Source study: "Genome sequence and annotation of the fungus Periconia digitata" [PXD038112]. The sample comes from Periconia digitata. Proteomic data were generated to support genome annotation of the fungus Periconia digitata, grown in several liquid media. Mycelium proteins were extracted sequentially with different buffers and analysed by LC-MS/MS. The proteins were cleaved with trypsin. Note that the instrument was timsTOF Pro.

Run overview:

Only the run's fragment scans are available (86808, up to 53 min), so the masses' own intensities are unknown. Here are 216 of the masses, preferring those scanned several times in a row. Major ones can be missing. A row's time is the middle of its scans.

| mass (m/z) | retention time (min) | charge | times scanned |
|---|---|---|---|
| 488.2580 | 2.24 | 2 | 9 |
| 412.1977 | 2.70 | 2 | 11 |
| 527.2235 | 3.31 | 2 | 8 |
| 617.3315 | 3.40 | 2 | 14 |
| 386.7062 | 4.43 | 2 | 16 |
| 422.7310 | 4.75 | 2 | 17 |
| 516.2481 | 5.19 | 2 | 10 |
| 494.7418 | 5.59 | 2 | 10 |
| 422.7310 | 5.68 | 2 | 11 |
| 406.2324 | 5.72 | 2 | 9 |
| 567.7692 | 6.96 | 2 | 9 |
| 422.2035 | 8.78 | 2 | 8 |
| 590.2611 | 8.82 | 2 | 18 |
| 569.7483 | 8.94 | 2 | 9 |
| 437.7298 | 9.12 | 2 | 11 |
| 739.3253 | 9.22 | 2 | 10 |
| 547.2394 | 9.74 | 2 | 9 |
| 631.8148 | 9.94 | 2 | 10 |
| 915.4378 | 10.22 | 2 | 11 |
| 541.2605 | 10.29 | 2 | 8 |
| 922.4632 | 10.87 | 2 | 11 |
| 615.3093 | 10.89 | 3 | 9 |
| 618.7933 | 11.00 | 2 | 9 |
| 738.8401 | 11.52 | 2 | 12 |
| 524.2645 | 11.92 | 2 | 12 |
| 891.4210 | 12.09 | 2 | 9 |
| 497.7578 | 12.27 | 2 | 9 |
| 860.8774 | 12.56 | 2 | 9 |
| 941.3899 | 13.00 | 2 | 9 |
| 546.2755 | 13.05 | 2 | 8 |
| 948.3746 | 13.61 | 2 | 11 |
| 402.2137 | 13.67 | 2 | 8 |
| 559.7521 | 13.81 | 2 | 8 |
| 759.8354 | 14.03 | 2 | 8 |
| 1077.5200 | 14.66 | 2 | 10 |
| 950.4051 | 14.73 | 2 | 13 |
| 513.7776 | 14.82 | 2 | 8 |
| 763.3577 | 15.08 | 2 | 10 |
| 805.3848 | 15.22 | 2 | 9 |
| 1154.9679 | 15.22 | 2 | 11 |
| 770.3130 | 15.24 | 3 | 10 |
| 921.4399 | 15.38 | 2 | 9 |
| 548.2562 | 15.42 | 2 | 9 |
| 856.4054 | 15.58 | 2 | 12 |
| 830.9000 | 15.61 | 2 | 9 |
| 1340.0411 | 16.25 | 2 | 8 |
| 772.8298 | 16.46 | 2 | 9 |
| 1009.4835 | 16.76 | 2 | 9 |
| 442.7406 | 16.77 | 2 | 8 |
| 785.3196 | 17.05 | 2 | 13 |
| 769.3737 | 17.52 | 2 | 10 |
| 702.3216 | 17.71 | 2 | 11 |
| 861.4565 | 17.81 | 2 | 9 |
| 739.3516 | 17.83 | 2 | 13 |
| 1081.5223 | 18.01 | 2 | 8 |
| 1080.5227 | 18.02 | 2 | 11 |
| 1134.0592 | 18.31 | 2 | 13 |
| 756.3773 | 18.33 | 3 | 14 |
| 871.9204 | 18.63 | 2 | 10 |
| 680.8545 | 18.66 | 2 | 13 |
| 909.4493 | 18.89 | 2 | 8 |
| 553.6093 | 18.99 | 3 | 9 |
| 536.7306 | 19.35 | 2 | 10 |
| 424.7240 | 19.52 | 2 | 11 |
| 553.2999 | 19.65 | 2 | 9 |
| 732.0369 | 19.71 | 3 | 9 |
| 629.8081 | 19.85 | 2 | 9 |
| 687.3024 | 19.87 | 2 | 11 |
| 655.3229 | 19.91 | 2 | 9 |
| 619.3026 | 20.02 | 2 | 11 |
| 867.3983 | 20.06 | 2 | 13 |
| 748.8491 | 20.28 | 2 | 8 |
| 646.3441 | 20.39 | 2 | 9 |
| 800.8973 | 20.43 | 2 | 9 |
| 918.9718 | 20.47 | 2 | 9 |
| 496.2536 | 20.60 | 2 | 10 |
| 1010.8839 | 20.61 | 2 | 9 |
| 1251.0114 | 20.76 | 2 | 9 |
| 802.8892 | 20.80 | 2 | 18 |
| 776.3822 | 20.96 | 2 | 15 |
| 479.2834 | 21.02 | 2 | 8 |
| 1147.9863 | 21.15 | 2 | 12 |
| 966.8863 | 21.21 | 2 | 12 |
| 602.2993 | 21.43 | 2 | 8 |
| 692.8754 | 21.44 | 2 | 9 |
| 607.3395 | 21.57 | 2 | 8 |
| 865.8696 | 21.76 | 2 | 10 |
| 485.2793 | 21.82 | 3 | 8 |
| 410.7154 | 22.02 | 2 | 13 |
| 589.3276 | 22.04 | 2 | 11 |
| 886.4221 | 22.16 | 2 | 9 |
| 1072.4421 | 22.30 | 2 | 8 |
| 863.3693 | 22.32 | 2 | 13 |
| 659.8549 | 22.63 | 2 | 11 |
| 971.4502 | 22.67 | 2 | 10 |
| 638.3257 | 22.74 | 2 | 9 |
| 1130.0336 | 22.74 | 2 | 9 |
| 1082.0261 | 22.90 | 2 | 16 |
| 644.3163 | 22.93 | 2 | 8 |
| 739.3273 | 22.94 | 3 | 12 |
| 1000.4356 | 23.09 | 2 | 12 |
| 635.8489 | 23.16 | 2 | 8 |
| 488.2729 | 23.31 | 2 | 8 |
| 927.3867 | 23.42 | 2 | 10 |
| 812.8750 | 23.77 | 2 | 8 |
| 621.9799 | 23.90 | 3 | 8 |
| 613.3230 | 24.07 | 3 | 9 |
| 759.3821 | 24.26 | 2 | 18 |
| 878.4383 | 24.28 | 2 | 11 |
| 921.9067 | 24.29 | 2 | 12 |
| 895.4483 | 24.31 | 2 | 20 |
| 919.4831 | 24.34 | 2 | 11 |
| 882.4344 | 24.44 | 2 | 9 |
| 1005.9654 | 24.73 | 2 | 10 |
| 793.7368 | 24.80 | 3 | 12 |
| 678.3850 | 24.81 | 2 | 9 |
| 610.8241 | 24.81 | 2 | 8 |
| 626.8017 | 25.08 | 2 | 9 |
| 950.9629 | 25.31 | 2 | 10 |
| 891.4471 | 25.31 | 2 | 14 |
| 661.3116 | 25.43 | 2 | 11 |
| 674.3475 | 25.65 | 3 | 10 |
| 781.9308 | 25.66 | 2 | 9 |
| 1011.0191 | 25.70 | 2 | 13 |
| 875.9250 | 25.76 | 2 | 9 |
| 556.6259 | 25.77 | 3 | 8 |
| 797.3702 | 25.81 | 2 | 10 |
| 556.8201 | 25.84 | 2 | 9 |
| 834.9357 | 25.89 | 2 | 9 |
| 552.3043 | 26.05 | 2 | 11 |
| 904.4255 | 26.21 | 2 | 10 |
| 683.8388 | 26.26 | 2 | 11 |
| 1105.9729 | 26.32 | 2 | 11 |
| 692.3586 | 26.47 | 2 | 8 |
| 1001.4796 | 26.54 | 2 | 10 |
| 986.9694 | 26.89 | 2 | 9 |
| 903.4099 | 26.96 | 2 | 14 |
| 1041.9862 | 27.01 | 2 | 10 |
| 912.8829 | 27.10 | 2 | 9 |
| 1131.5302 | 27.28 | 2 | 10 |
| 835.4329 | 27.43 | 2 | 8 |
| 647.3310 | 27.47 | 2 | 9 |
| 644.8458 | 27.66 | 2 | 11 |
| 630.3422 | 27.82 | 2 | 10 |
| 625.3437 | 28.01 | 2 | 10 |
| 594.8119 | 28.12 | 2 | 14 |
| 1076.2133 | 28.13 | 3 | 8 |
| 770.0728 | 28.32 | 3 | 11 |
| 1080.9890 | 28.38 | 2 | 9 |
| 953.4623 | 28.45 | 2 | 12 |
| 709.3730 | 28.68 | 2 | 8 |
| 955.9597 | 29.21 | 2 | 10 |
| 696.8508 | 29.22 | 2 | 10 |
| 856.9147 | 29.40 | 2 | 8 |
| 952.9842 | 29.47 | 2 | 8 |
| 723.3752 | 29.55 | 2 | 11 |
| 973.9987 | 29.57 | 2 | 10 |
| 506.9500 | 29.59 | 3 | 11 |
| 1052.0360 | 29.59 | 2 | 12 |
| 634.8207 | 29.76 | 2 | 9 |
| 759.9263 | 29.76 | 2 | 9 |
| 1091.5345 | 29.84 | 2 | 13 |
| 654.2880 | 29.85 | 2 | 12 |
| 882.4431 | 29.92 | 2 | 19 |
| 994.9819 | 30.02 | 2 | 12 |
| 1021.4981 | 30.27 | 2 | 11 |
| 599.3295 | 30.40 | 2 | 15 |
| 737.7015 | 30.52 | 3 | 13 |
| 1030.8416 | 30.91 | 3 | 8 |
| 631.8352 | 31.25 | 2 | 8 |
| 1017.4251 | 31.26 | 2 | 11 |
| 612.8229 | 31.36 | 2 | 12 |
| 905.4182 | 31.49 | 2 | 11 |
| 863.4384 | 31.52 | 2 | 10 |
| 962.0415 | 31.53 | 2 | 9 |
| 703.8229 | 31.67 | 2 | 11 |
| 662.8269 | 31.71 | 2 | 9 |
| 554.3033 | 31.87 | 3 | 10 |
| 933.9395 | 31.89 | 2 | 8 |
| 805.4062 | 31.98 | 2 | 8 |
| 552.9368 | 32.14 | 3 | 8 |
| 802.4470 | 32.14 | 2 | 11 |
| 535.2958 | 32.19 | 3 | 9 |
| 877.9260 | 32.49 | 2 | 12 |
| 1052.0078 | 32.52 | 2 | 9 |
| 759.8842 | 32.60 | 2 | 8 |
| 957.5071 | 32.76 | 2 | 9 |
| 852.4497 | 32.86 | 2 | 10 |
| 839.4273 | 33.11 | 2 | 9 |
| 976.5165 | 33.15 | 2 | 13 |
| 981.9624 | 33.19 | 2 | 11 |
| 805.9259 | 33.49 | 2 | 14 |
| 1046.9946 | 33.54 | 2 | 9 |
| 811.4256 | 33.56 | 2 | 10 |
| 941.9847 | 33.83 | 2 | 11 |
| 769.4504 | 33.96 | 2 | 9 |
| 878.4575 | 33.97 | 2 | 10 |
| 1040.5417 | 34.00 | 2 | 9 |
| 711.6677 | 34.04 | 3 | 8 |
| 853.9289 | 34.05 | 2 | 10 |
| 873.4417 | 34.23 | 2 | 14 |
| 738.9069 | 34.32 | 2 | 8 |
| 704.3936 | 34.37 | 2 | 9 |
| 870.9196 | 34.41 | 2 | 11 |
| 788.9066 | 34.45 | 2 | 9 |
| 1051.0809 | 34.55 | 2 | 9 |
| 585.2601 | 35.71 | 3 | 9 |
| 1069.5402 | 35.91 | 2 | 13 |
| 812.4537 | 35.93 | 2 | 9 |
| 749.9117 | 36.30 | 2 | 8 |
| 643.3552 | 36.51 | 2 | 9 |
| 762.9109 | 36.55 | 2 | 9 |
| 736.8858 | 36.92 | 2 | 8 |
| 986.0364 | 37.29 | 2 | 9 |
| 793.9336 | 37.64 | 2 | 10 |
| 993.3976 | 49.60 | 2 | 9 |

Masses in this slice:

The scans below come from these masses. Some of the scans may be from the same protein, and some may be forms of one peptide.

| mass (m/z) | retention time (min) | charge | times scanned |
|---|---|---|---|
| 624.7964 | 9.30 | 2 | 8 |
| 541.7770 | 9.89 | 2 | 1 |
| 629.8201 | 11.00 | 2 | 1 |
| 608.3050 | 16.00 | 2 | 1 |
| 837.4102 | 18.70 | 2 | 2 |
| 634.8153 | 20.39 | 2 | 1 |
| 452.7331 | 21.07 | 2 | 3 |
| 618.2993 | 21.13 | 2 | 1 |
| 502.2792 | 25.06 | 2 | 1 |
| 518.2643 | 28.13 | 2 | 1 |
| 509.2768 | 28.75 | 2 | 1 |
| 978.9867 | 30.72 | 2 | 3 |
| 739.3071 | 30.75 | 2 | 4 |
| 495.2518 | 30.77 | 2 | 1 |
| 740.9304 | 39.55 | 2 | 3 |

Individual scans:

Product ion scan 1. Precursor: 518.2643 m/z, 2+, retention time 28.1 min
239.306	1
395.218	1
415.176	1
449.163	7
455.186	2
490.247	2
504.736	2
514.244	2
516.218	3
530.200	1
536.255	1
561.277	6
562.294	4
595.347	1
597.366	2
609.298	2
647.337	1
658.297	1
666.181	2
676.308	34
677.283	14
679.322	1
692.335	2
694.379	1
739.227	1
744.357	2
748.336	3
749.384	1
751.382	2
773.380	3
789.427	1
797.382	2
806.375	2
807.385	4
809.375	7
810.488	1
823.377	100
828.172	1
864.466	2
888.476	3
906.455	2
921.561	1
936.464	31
Interpreted peaks: y4 490.247 | y5 561.277 | y6 676.308 | y7 823.377 | y8 936.464 | y6-18 658.297 | DADI internal 415.176 | FDAD internal 449.163
Peptide call: VLFDADIDK (99%)
Protein: Myosin class II heavy chain (PDIGIT_LOCUS928, A0A9W4U591)

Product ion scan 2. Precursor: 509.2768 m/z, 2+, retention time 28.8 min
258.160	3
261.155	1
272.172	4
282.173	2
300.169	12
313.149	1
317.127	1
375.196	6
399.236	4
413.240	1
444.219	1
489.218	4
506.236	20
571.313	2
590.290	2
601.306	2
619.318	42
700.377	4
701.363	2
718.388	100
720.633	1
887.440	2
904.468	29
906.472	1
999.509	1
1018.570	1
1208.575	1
Interpreted peaks: y3 261.155 | y4 375.196 | y5 506.236 | y6 619.318 | y7 718.388 | y8 904.468 | b2 300.169 | b3 399.236 | y7-17 701.363 | y8-17 887.440 | y8-17^2 444.219 | a2 272.172
Peptide call: IWVIMNGGK (99%)
Protein: Sm domain-containing protein (PDIGIT_LOCUS14756, A0A9W4XZ74)

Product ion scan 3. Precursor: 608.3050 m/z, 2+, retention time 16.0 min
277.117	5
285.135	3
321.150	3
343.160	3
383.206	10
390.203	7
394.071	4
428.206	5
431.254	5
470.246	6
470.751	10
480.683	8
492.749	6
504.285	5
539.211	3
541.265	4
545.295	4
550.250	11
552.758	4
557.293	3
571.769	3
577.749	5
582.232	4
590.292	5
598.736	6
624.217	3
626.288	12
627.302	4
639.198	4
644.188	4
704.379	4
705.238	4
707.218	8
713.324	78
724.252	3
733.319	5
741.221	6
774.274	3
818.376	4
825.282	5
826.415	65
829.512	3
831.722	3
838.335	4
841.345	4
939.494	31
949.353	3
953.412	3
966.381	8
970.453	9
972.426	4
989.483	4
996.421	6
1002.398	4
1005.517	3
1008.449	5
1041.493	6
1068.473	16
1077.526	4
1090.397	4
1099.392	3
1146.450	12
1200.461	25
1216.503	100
Interpreted peaks: y3 383.206 | y5 626.288 | y6 713.324 | y7 826.415 | y8 939.494 | y8^2 470.246 | b2 277.117 | b3 390.203 | b8 970.453 | b9 1041.493 | b8-17 953.412
Peptide call: FELISNEHAR (99%)
Protein: Myosin class II heavy chain (PDIGIT_LOCUS928, A0A9W4U591)

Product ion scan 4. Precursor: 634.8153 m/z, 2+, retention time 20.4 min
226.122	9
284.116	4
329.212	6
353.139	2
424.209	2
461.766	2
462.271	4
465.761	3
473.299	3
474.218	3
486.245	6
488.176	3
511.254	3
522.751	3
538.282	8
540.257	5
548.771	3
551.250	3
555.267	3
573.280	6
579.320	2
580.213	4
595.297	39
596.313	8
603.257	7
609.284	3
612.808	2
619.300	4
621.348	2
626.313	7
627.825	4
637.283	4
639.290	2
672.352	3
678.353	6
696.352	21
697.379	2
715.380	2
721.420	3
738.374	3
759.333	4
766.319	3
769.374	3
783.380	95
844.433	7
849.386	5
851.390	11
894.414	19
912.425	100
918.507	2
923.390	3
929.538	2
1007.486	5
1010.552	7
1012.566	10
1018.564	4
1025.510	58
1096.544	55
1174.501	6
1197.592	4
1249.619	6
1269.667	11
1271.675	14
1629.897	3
Interpreted peaks: y4 538.282 | y5 595.297 | y6 696.352 | y7 783.380 | y8 912.425 | y9 1025.510 | y10 1096.544 | y10^2 548.771 | y11 1197.592 | b5 486.245 | b6 573.280 | b9 844.433 | y6-18 678.353 | y8-18 894.414 | y9-18 1007.486 | y10-17^2 540.257 | b3-18 226.122 | b6-18 555.267 | precursor-17^2 626.313
Peptide call: ATALESTGIDYK (99%)
Protein: Myosin class II heavy chain (PDIGIT_LOCUS928, A0A9W4U591)

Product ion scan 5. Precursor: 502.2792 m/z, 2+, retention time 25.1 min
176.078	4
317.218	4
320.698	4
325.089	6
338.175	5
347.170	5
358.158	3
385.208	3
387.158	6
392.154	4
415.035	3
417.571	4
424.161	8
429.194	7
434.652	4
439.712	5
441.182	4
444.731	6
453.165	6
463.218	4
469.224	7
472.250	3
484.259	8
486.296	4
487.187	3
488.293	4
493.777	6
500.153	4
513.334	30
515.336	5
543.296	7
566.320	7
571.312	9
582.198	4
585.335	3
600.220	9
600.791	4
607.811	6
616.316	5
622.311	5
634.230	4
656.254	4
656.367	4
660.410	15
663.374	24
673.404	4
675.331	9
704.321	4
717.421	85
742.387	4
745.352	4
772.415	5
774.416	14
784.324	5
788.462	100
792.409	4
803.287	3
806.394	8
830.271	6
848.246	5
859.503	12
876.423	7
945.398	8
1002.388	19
Interpreted peaks: y3 317.218 | y5 513.334 | y6 660.410 | y7 717.421 | y8 788.462 | y9 859.503 | precursor-17^2 493.777 | AAGF internal 347.170
Peptide call: GSAAGFPVLGK (99%)
Protein: Myosin class II heavy chain (PDIGIT_LOCUS928, A0A9W4U591)

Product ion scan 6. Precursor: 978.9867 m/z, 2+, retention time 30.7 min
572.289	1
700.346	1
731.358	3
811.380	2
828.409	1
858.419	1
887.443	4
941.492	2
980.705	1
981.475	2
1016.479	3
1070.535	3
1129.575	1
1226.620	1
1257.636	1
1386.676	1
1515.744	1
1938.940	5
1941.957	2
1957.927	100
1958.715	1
Interpreted peaks: y7 731.358 | y9 887.443 | y10 1016.479 | y11 1129.575 | y12 1257.636 | b5 572.289 | b6 700.346 | b7 828.409 | b8 941.492 | b9 1070.535 | b11 1226.620 | b7-17 811.380
Peptide call: IESLEQQLEGVDTEAPAK (90%)
Protein: Myosin class II heavy chain (PDIGIT_LOCUS928, A0A9W4U591)

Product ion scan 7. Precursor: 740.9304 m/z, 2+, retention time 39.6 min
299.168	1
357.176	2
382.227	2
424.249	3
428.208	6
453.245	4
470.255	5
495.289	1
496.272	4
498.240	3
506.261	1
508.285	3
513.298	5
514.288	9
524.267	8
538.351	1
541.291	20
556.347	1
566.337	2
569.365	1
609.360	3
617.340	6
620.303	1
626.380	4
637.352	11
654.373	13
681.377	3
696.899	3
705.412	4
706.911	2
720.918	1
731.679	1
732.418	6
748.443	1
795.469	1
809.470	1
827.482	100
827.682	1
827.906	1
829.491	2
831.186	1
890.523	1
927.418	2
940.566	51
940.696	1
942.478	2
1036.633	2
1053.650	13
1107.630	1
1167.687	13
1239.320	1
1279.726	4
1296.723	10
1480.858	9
Interpreted peaks: y5 617.340 | y7 827.482 | y8 940.566 | y9 1053.650 | y10 1167.687 | y11 1296.723 | y12^2 705.412 | b4 428.208 | b5 541.291 | b6 654.373 | y7-18 809.470 | y9-17 1036.633 | y11-17 1279.726 | y12-17^2 696.899 | b5-17 524.267 | b6-17 637.352 | a5 513.298 | a6 626.380 | precursor-17^2 732.418 | LENL internal 470.255 | PLELID internal 681.377
Peptide call: ALENLLPLELIDK (99%)
Protein: Sm domain-containing protein (PDIGIT_LOCUS14756, A0A9W4XZ74)

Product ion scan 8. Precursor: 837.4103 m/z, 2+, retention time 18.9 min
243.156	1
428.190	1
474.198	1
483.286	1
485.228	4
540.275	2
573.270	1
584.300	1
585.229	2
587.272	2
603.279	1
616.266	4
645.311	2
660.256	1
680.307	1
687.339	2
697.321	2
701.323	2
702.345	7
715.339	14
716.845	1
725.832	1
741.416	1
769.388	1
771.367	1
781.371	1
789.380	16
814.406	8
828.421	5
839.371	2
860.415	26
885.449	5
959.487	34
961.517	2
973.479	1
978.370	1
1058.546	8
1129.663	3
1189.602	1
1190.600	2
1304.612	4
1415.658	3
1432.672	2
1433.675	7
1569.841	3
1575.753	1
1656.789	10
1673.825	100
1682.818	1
Interpreted peaks: y7 702.345 | y8 789.380 | y9 860.415 | y10 959.487 | y11 1058.546 | y12 1189.602 | y13 1304.612 | y14 1432.672 | y14^2 716.845 | b4 485.228 | b5 616.266 | b6 715.339 | b7 814.406 | b8 885.449 | y8-18 771.367 | y14-17 1415.658 | b6-18 697.321 | a6 687.339 | precursor-18^2 828.421 | QDMV internal 474.198
Peptide call: LQQDMVVASGQAAAER (99%)
Protein: Myosin class II heavy chain (PDIGIT_LOCUS928, A0A9W4U591)

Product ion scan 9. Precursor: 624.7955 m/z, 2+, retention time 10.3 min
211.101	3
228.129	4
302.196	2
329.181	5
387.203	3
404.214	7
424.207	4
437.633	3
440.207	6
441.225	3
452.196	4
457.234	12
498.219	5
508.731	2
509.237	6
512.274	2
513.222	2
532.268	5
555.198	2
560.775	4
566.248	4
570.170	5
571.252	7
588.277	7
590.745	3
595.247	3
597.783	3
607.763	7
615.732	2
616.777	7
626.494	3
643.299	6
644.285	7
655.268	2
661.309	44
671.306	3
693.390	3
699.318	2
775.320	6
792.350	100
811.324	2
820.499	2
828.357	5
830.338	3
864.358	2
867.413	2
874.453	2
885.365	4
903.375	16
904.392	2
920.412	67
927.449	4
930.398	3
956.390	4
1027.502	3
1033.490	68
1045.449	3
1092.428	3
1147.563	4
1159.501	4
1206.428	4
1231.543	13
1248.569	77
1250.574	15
Interpreted peaks: y3 404.214 | y4 532.268 | y5 661.309 | y6 792.350 | y7 920.412 | y8 1033.490 | b3 329.181 | b4 457.234 | b5 588.277 | y5-18 643.299 | y5-17 644.285 | y6-17 775.320 | y7-17 903.375 | y7-17^2 452.196 | y8-17^2 508.731 | b4-17 440.207 | b5-17 571.252 | b6-18 699.318 | b7-17 828.357 | b8-17 956.390
Peptide call: TNLQMEQQEK (99%)
Protein: Myosin class II heavy chain (PDIGIT_LOCUS928, A0A9W4U591)

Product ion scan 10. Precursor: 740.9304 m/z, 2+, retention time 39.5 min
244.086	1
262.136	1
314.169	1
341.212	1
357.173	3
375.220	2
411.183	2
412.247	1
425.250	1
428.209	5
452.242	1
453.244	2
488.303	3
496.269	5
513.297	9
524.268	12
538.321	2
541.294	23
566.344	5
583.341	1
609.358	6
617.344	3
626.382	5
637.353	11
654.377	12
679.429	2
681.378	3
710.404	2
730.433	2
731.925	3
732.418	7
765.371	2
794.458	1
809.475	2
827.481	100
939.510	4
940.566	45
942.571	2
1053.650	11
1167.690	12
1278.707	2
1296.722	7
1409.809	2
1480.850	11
The same precursor as scan 7 and at about the same time. Shared peaks include scan 7's b5, b6, y5, y7, y8, y9, y10 and y11.
Interpreted peaks: y2 262.136 | y3 375.220 | y4 488.303 | y5 617.344 | y6 730.433 | y7 827.481 | y8 940.566 | y9 1053.650 | y10 1167.690 | y11 1296.722 | y12 1409.809 | b3 314.169 | b4 428.209 | b5 541.294 | b6 654.377 | y7-18 809.475 | y11-18 1278.707 | b4-17 411.183 | b5-17 524.268 | b6-17 637.353 | a5 513.297 | a6 626.382 | precursor-18^2 731.925 | precursor-17^2 732.418 | precursor 1480.850 | LEN internal 357.173 | PLELID internal 681.378
Peptide call: ALENLLPLELIDK (99%)
Protein: Sm domain-containing protein (PDIGIT_LOCUS14756, A0A9W4XZ74)

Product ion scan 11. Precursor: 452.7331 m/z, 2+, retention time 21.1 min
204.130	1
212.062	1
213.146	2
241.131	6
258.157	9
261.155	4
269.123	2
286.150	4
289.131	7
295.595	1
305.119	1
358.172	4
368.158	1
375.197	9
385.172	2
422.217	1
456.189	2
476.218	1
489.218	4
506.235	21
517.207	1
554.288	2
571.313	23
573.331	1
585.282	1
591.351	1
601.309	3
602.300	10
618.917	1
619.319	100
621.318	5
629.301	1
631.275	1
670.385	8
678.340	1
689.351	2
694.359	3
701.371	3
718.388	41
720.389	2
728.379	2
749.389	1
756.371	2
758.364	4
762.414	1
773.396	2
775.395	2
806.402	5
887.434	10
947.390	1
Relative to scan 2, the neutral mass is about 113.09 Da lighter. Recurring here: scan 2's y3, y4, y5, y6 and y7. Moved by the same mass: scan 2's b3 to 286.150 (b2 here).
Interpreted peaks: y2 204.130 | y3 261.155 | y4 375.197 | y5 506.235 | y6 619.319 | y7 718.388 | b2 286.150 | b7 758.364 | y4-17 358.172 | y5-17 489.218 | y6-17 602.300 | y7-17 701.371 | a2 258.157
Peptide call: WVIMNGGK (99%)
Protein: Sm domain-containing protein (PDIGIT_LOCUS14756, A0A9W4XZ74)

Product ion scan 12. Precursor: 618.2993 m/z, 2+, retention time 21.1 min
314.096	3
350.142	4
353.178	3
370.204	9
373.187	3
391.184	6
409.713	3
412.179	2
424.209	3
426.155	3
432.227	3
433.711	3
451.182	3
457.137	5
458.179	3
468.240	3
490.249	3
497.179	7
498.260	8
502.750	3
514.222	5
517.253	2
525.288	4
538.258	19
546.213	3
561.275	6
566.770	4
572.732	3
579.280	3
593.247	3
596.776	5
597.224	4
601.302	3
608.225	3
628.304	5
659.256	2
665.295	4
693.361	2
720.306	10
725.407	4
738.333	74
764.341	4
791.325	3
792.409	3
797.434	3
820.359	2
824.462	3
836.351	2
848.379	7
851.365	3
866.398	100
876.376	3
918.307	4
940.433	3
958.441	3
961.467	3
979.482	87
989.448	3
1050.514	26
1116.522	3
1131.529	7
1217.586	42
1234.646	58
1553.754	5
Interpreted peaks: y3 391.184 | y4 538.258 | y6 738.333 | y7 866.398 | y7^2 433.711 | y8 979.482 | y8^2 490.249 | y9 1050.514 | y10^2 561.275 | b4 370.204 | b5 498.260 | y3-18 373.187 | y7-18 848.379 | y8-18 961.467 | y9-17^2 517.253 | b4-17 353.178
Peptide call: NAALQEAFESR (99%)
Protein: Myosin class II heavy chain (PDIGIT_LOCUS928, A0A9W4U591)

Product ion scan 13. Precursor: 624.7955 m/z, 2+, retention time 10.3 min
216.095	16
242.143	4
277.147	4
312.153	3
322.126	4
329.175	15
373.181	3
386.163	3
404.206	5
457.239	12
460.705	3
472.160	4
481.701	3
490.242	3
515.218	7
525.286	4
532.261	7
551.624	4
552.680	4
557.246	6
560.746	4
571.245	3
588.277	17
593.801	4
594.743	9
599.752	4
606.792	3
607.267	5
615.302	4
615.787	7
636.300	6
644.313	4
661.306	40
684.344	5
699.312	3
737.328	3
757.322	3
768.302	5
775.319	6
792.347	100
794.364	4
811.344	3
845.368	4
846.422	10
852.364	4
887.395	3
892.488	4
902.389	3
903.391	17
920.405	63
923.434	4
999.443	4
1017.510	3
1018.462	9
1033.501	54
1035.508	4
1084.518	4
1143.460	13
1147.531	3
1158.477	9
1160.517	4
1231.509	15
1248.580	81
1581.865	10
The same precursor as scan 9 and at about the same time. The peaks in common include that scan's b4, b5, y3, y4, y5, y6, y7 and y8.
Interpreted peaks: y3 404.206 | y4 532.261 | y5 661.306 | y6 792.347 | y7 920.405 | y7^2 460.705 | y8 1033.501 | y9 1147.531 | b2 216.095 | b3 329.175 | b4 457.239 | b5 588.277 | b7 845.368 | y6-17 775.319 | y7-18 902.389 | y7-17 903.391 | b3-17 312.153 | b5-17 571.245 | b6-18 699.312 | precursor-18^2 615.787 | precursor 1248.580 | EQQ internal 386.163
Peptide call: TNLQMEQQEK (99%)
Protein: Myosin class II heavy chain (PDIGIT_LOCUS928, A0A9W4U591)

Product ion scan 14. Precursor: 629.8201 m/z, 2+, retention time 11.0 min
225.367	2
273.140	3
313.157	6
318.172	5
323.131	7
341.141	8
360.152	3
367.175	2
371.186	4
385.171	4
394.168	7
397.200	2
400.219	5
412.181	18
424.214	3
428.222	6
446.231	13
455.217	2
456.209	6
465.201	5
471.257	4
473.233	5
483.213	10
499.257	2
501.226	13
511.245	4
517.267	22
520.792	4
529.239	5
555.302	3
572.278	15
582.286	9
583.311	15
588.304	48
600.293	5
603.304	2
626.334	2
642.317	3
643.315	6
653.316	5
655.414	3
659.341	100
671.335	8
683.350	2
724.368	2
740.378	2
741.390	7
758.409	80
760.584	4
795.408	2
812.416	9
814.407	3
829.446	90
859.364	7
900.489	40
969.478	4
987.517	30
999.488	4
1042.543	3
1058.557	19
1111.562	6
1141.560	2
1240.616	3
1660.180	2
Interpreted peaks: y3 318.172 | y4 446.231 | y5 517.267 | y6 588.304 | y7 659.341 | y8 758.409 | y9 829.446 | y10 900.489 | y11 987.517 | y12 1058.557 | b6 501.226 | b7 600.293 | b8 671.335 | y4-18 428.222 | y7-17 642.317 | y8-17 741.390 | y9-17 812.416 | y13-18 1111.562 | b4-18 341.141 | b5-18 412.181 | b6-18 483.213 | b7-18 582.286 | b8-18 653.316 | a6 473.233
Peptide call: EAASAAVAAAQNGK (99%)
Protein: Myosin class II heavy chain (PDIGIT_LOCUS928, A0A9W4U591)

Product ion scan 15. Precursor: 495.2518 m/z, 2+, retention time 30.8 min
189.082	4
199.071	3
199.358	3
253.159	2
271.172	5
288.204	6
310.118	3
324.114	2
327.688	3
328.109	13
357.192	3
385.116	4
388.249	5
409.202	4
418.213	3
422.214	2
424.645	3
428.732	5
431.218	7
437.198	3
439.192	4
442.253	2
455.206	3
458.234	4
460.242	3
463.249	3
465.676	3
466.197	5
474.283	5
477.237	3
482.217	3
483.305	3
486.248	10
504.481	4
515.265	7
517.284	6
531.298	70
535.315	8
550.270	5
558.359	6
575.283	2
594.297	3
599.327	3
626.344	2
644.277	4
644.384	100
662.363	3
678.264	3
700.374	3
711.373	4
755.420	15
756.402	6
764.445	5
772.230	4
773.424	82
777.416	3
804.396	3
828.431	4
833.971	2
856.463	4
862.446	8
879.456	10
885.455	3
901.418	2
Interpreted peaks: y2 288.204 | y3 474.283 | y4 531.298 | y5 644.384 | y6 773.424 | y2-17 271.172 | y6-18 755.420 | y6-17 756.402 | y7-18 856.463 | y7-18^2 428.732 | b2-18 199.071 | b3-18 328.109 | precursor-18^2 486.248 | IGW internal 357.192
Peptide call: DTEIGWLR (99%)
Protein: Myosin class II heavy chain (PDIGIT_LOCUS928, A0A9W4U591)

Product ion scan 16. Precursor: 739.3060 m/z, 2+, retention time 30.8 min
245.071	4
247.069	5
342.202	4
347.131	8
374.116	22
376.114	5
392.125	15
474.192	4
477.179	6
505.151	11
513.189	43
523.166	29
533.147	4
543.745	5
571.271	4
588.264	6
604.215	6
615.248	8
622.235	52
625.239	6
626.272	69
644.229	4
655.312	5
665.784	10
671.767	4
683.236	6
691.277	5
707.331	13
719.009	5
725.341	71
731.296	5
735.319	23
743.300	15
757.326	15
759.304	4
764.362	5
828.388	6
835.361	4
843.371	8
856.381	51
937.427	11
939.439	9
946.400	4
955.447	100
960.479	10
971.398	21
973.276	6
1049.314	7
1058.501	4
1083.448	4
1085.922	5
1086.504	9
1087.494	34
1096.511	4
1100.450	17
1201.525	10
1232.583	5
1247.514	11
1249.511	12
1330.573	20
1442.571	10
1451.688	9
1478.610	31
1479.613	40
Interpreted peaks: y3 392.125 | y4 523.166 | y5 622.235 | y6 735.319 | y12 1247.514 | b8 743.300 | b9 856.381 | b10 955.447 | b11 1086.504 | b12 1201.525 | b13 1330.573 | y3-18 374.116 | y4-18 505.151 | y5-18 604.215 | b10-18 937.427 | a9 828.388 | a11 1058.501 | EIV internal 342.202 | MDE internal 376.114 | PGGDGE internal 513.189
Peptide call: MVPGGDGEIVMDEE (99%)
Protein: Sm domain-containing protein (PDIGIT_LOCUS14756, A0A9W4XZ74)

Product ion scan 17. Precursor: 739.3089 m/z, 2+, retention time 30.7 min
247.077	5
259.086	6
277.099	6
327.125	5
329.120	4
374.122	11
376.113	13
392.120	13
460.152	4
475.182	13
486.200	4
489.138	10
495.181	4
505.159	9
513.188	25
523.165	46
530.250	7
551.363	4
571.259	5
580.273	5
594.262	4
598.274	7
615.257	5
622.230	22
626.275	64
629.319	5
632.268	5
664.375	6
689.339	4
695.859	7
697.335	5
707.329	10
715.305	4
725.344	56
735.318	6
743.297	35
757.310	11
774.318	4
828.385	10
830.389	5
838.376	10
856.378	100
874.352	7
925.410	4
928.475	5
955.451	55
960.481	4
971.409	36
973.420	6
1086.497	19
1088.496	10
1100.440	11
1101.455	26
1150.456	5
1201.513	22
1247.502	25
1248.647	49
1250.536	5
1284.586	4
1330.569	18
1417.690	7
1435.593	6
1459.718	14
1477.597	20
Same precursor as scan 16 and at about the same time. The peaks in common include scan 16's b11, b12, b13, y3, y4, y5, y6 and y12.
Interpreted peaks: y2 277.099 | y3 392.120 | y4 523.165 | y5 622.230 | y6 735.318 | y11 1150.456 | y12 1247.502 | b8 743.297 | b9 856.378 | b10 955.451 | b11 1086.497 | b12 1201.513 | b13 1330.569 | y2-18 259.086 | y3-18 374.122 | y4-18 505.159 | b9-18 838.376 | a8 715.305 | a9 828.385 | PGGD internal 327.125 | MDE internal 376.113 | VMDE internal 475.182 | PGGDGE internal 513.188
Peptide call: MVPGGDGEIVMDEE (99%)
Protein: Sm domain-containing protein (PDIGIT_LOCUS14756, A0A9W4XZ74)

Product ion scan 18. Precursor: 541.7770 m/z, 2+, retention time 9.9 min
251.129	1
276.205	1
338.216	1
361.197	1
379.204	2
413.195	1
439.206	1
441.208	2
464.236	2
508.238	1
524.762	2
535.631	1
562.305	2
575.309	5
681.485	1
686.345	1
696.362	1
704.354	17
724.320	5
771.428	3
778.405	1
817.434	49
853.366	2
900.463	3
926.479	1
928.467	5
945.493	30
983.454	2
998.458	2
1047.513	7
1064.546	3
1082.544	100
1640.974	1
Interpreted peaks: y5 575.309 | y6 704.354 | y7 817.434 | y8 945.493 | b3 379.204 | b6 724.320 | y6-18 686.345 | y8-17 928.467 | b3-18 361.197 | precursor 1082.544
Peptide call: HQLESEIAR (99%)
Protein: Myosin class II heavy chain (PDIGIT_LOCUS928, A0A9W4U591)

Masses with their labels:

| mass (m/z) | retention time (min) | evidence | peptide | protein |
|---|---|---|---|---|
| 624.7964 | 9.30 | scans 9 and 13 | TNLQMEQQEK | Myosin class II heavy chain (A0A9W4U591) |
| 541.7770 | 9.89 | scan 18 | HQLESEIAR | Myosin class II heavy chain (A0A9W4U591) |
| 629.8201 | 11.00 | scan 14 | EAASAAVAAAQNGK | Myosin class II heavy chain (A0A9W4U591) |
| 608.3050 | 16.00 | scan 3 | FELISNEHAR | Myosin class II heavy chain (A0A9W4U591) |
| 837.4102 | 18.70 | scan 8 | LQQDMVVASGQAAAER | Myosin class II heavy chain (A0A9W4U591) |
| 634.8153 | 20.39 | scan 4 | ATALESTGIDYK | Myosin class II heavy chain (A0A9W4U591) |
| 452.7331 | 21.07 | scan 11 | WVIMNGGK | Sm domain-containing protein (A0A9W4XZ74) |
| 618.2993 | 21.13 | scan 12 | NAALQEAFESR | Myosin class II heavy chain (A0A9W4U591) |
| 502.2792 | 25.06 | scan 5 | GSAAGFPVLGK | Myosin class II heavy chain (A0A9W4U591) |
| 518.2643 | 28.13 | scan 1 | VLFDADIDK | Myosin class II heavy chain (A0A9W4U591) |
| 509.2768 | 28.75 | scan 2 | IWVIMNGGK | Sm domain-containing protein (A0A9W4XZ74) |
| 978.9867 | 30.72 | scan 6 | IESLEQQLEGVDTEAPAK | Myosin class II heavy chain (A0A9W4U591) |
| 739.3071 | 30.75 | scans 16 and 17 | MVPGGDGEIVMDEE | Sm domain-containing protein (A0A9W4XZ74) |
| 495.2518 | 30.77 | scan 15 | DTEIGWLR | Myosin class II heavy chain (A0A9W4U591) |
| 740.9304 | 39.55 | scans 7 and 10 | ALENLLPLELIDK | Sm domain-containing protein (A0A9W4XZ74) |

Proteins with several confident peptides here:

- Scans 1, 3, 4, 5, 6, 8, 9, 12, 13, 14, 15 and 18: 11 peptides of Myosin class II heavy chain (PDIGIT_LOCUS928, A0A9W4U591). These scans cover residues 1869-1880, 1949-1964, 2067-2075, 2085-2093, 2124-2134, 2149-2158, 2204-2217, 2255-2272, 2277-2284, 2320-2329 and 2441-2451 of its 2506 residues.
- Scans 2, 7, 10, 11, 16 and 17: 4 peptides of Sm domain-containing protein (PDIGIT_LOCUS14756, A0A9W4XZ74). These scans cover residues 134-146, 152-160 and 205-218 of its 218 residues.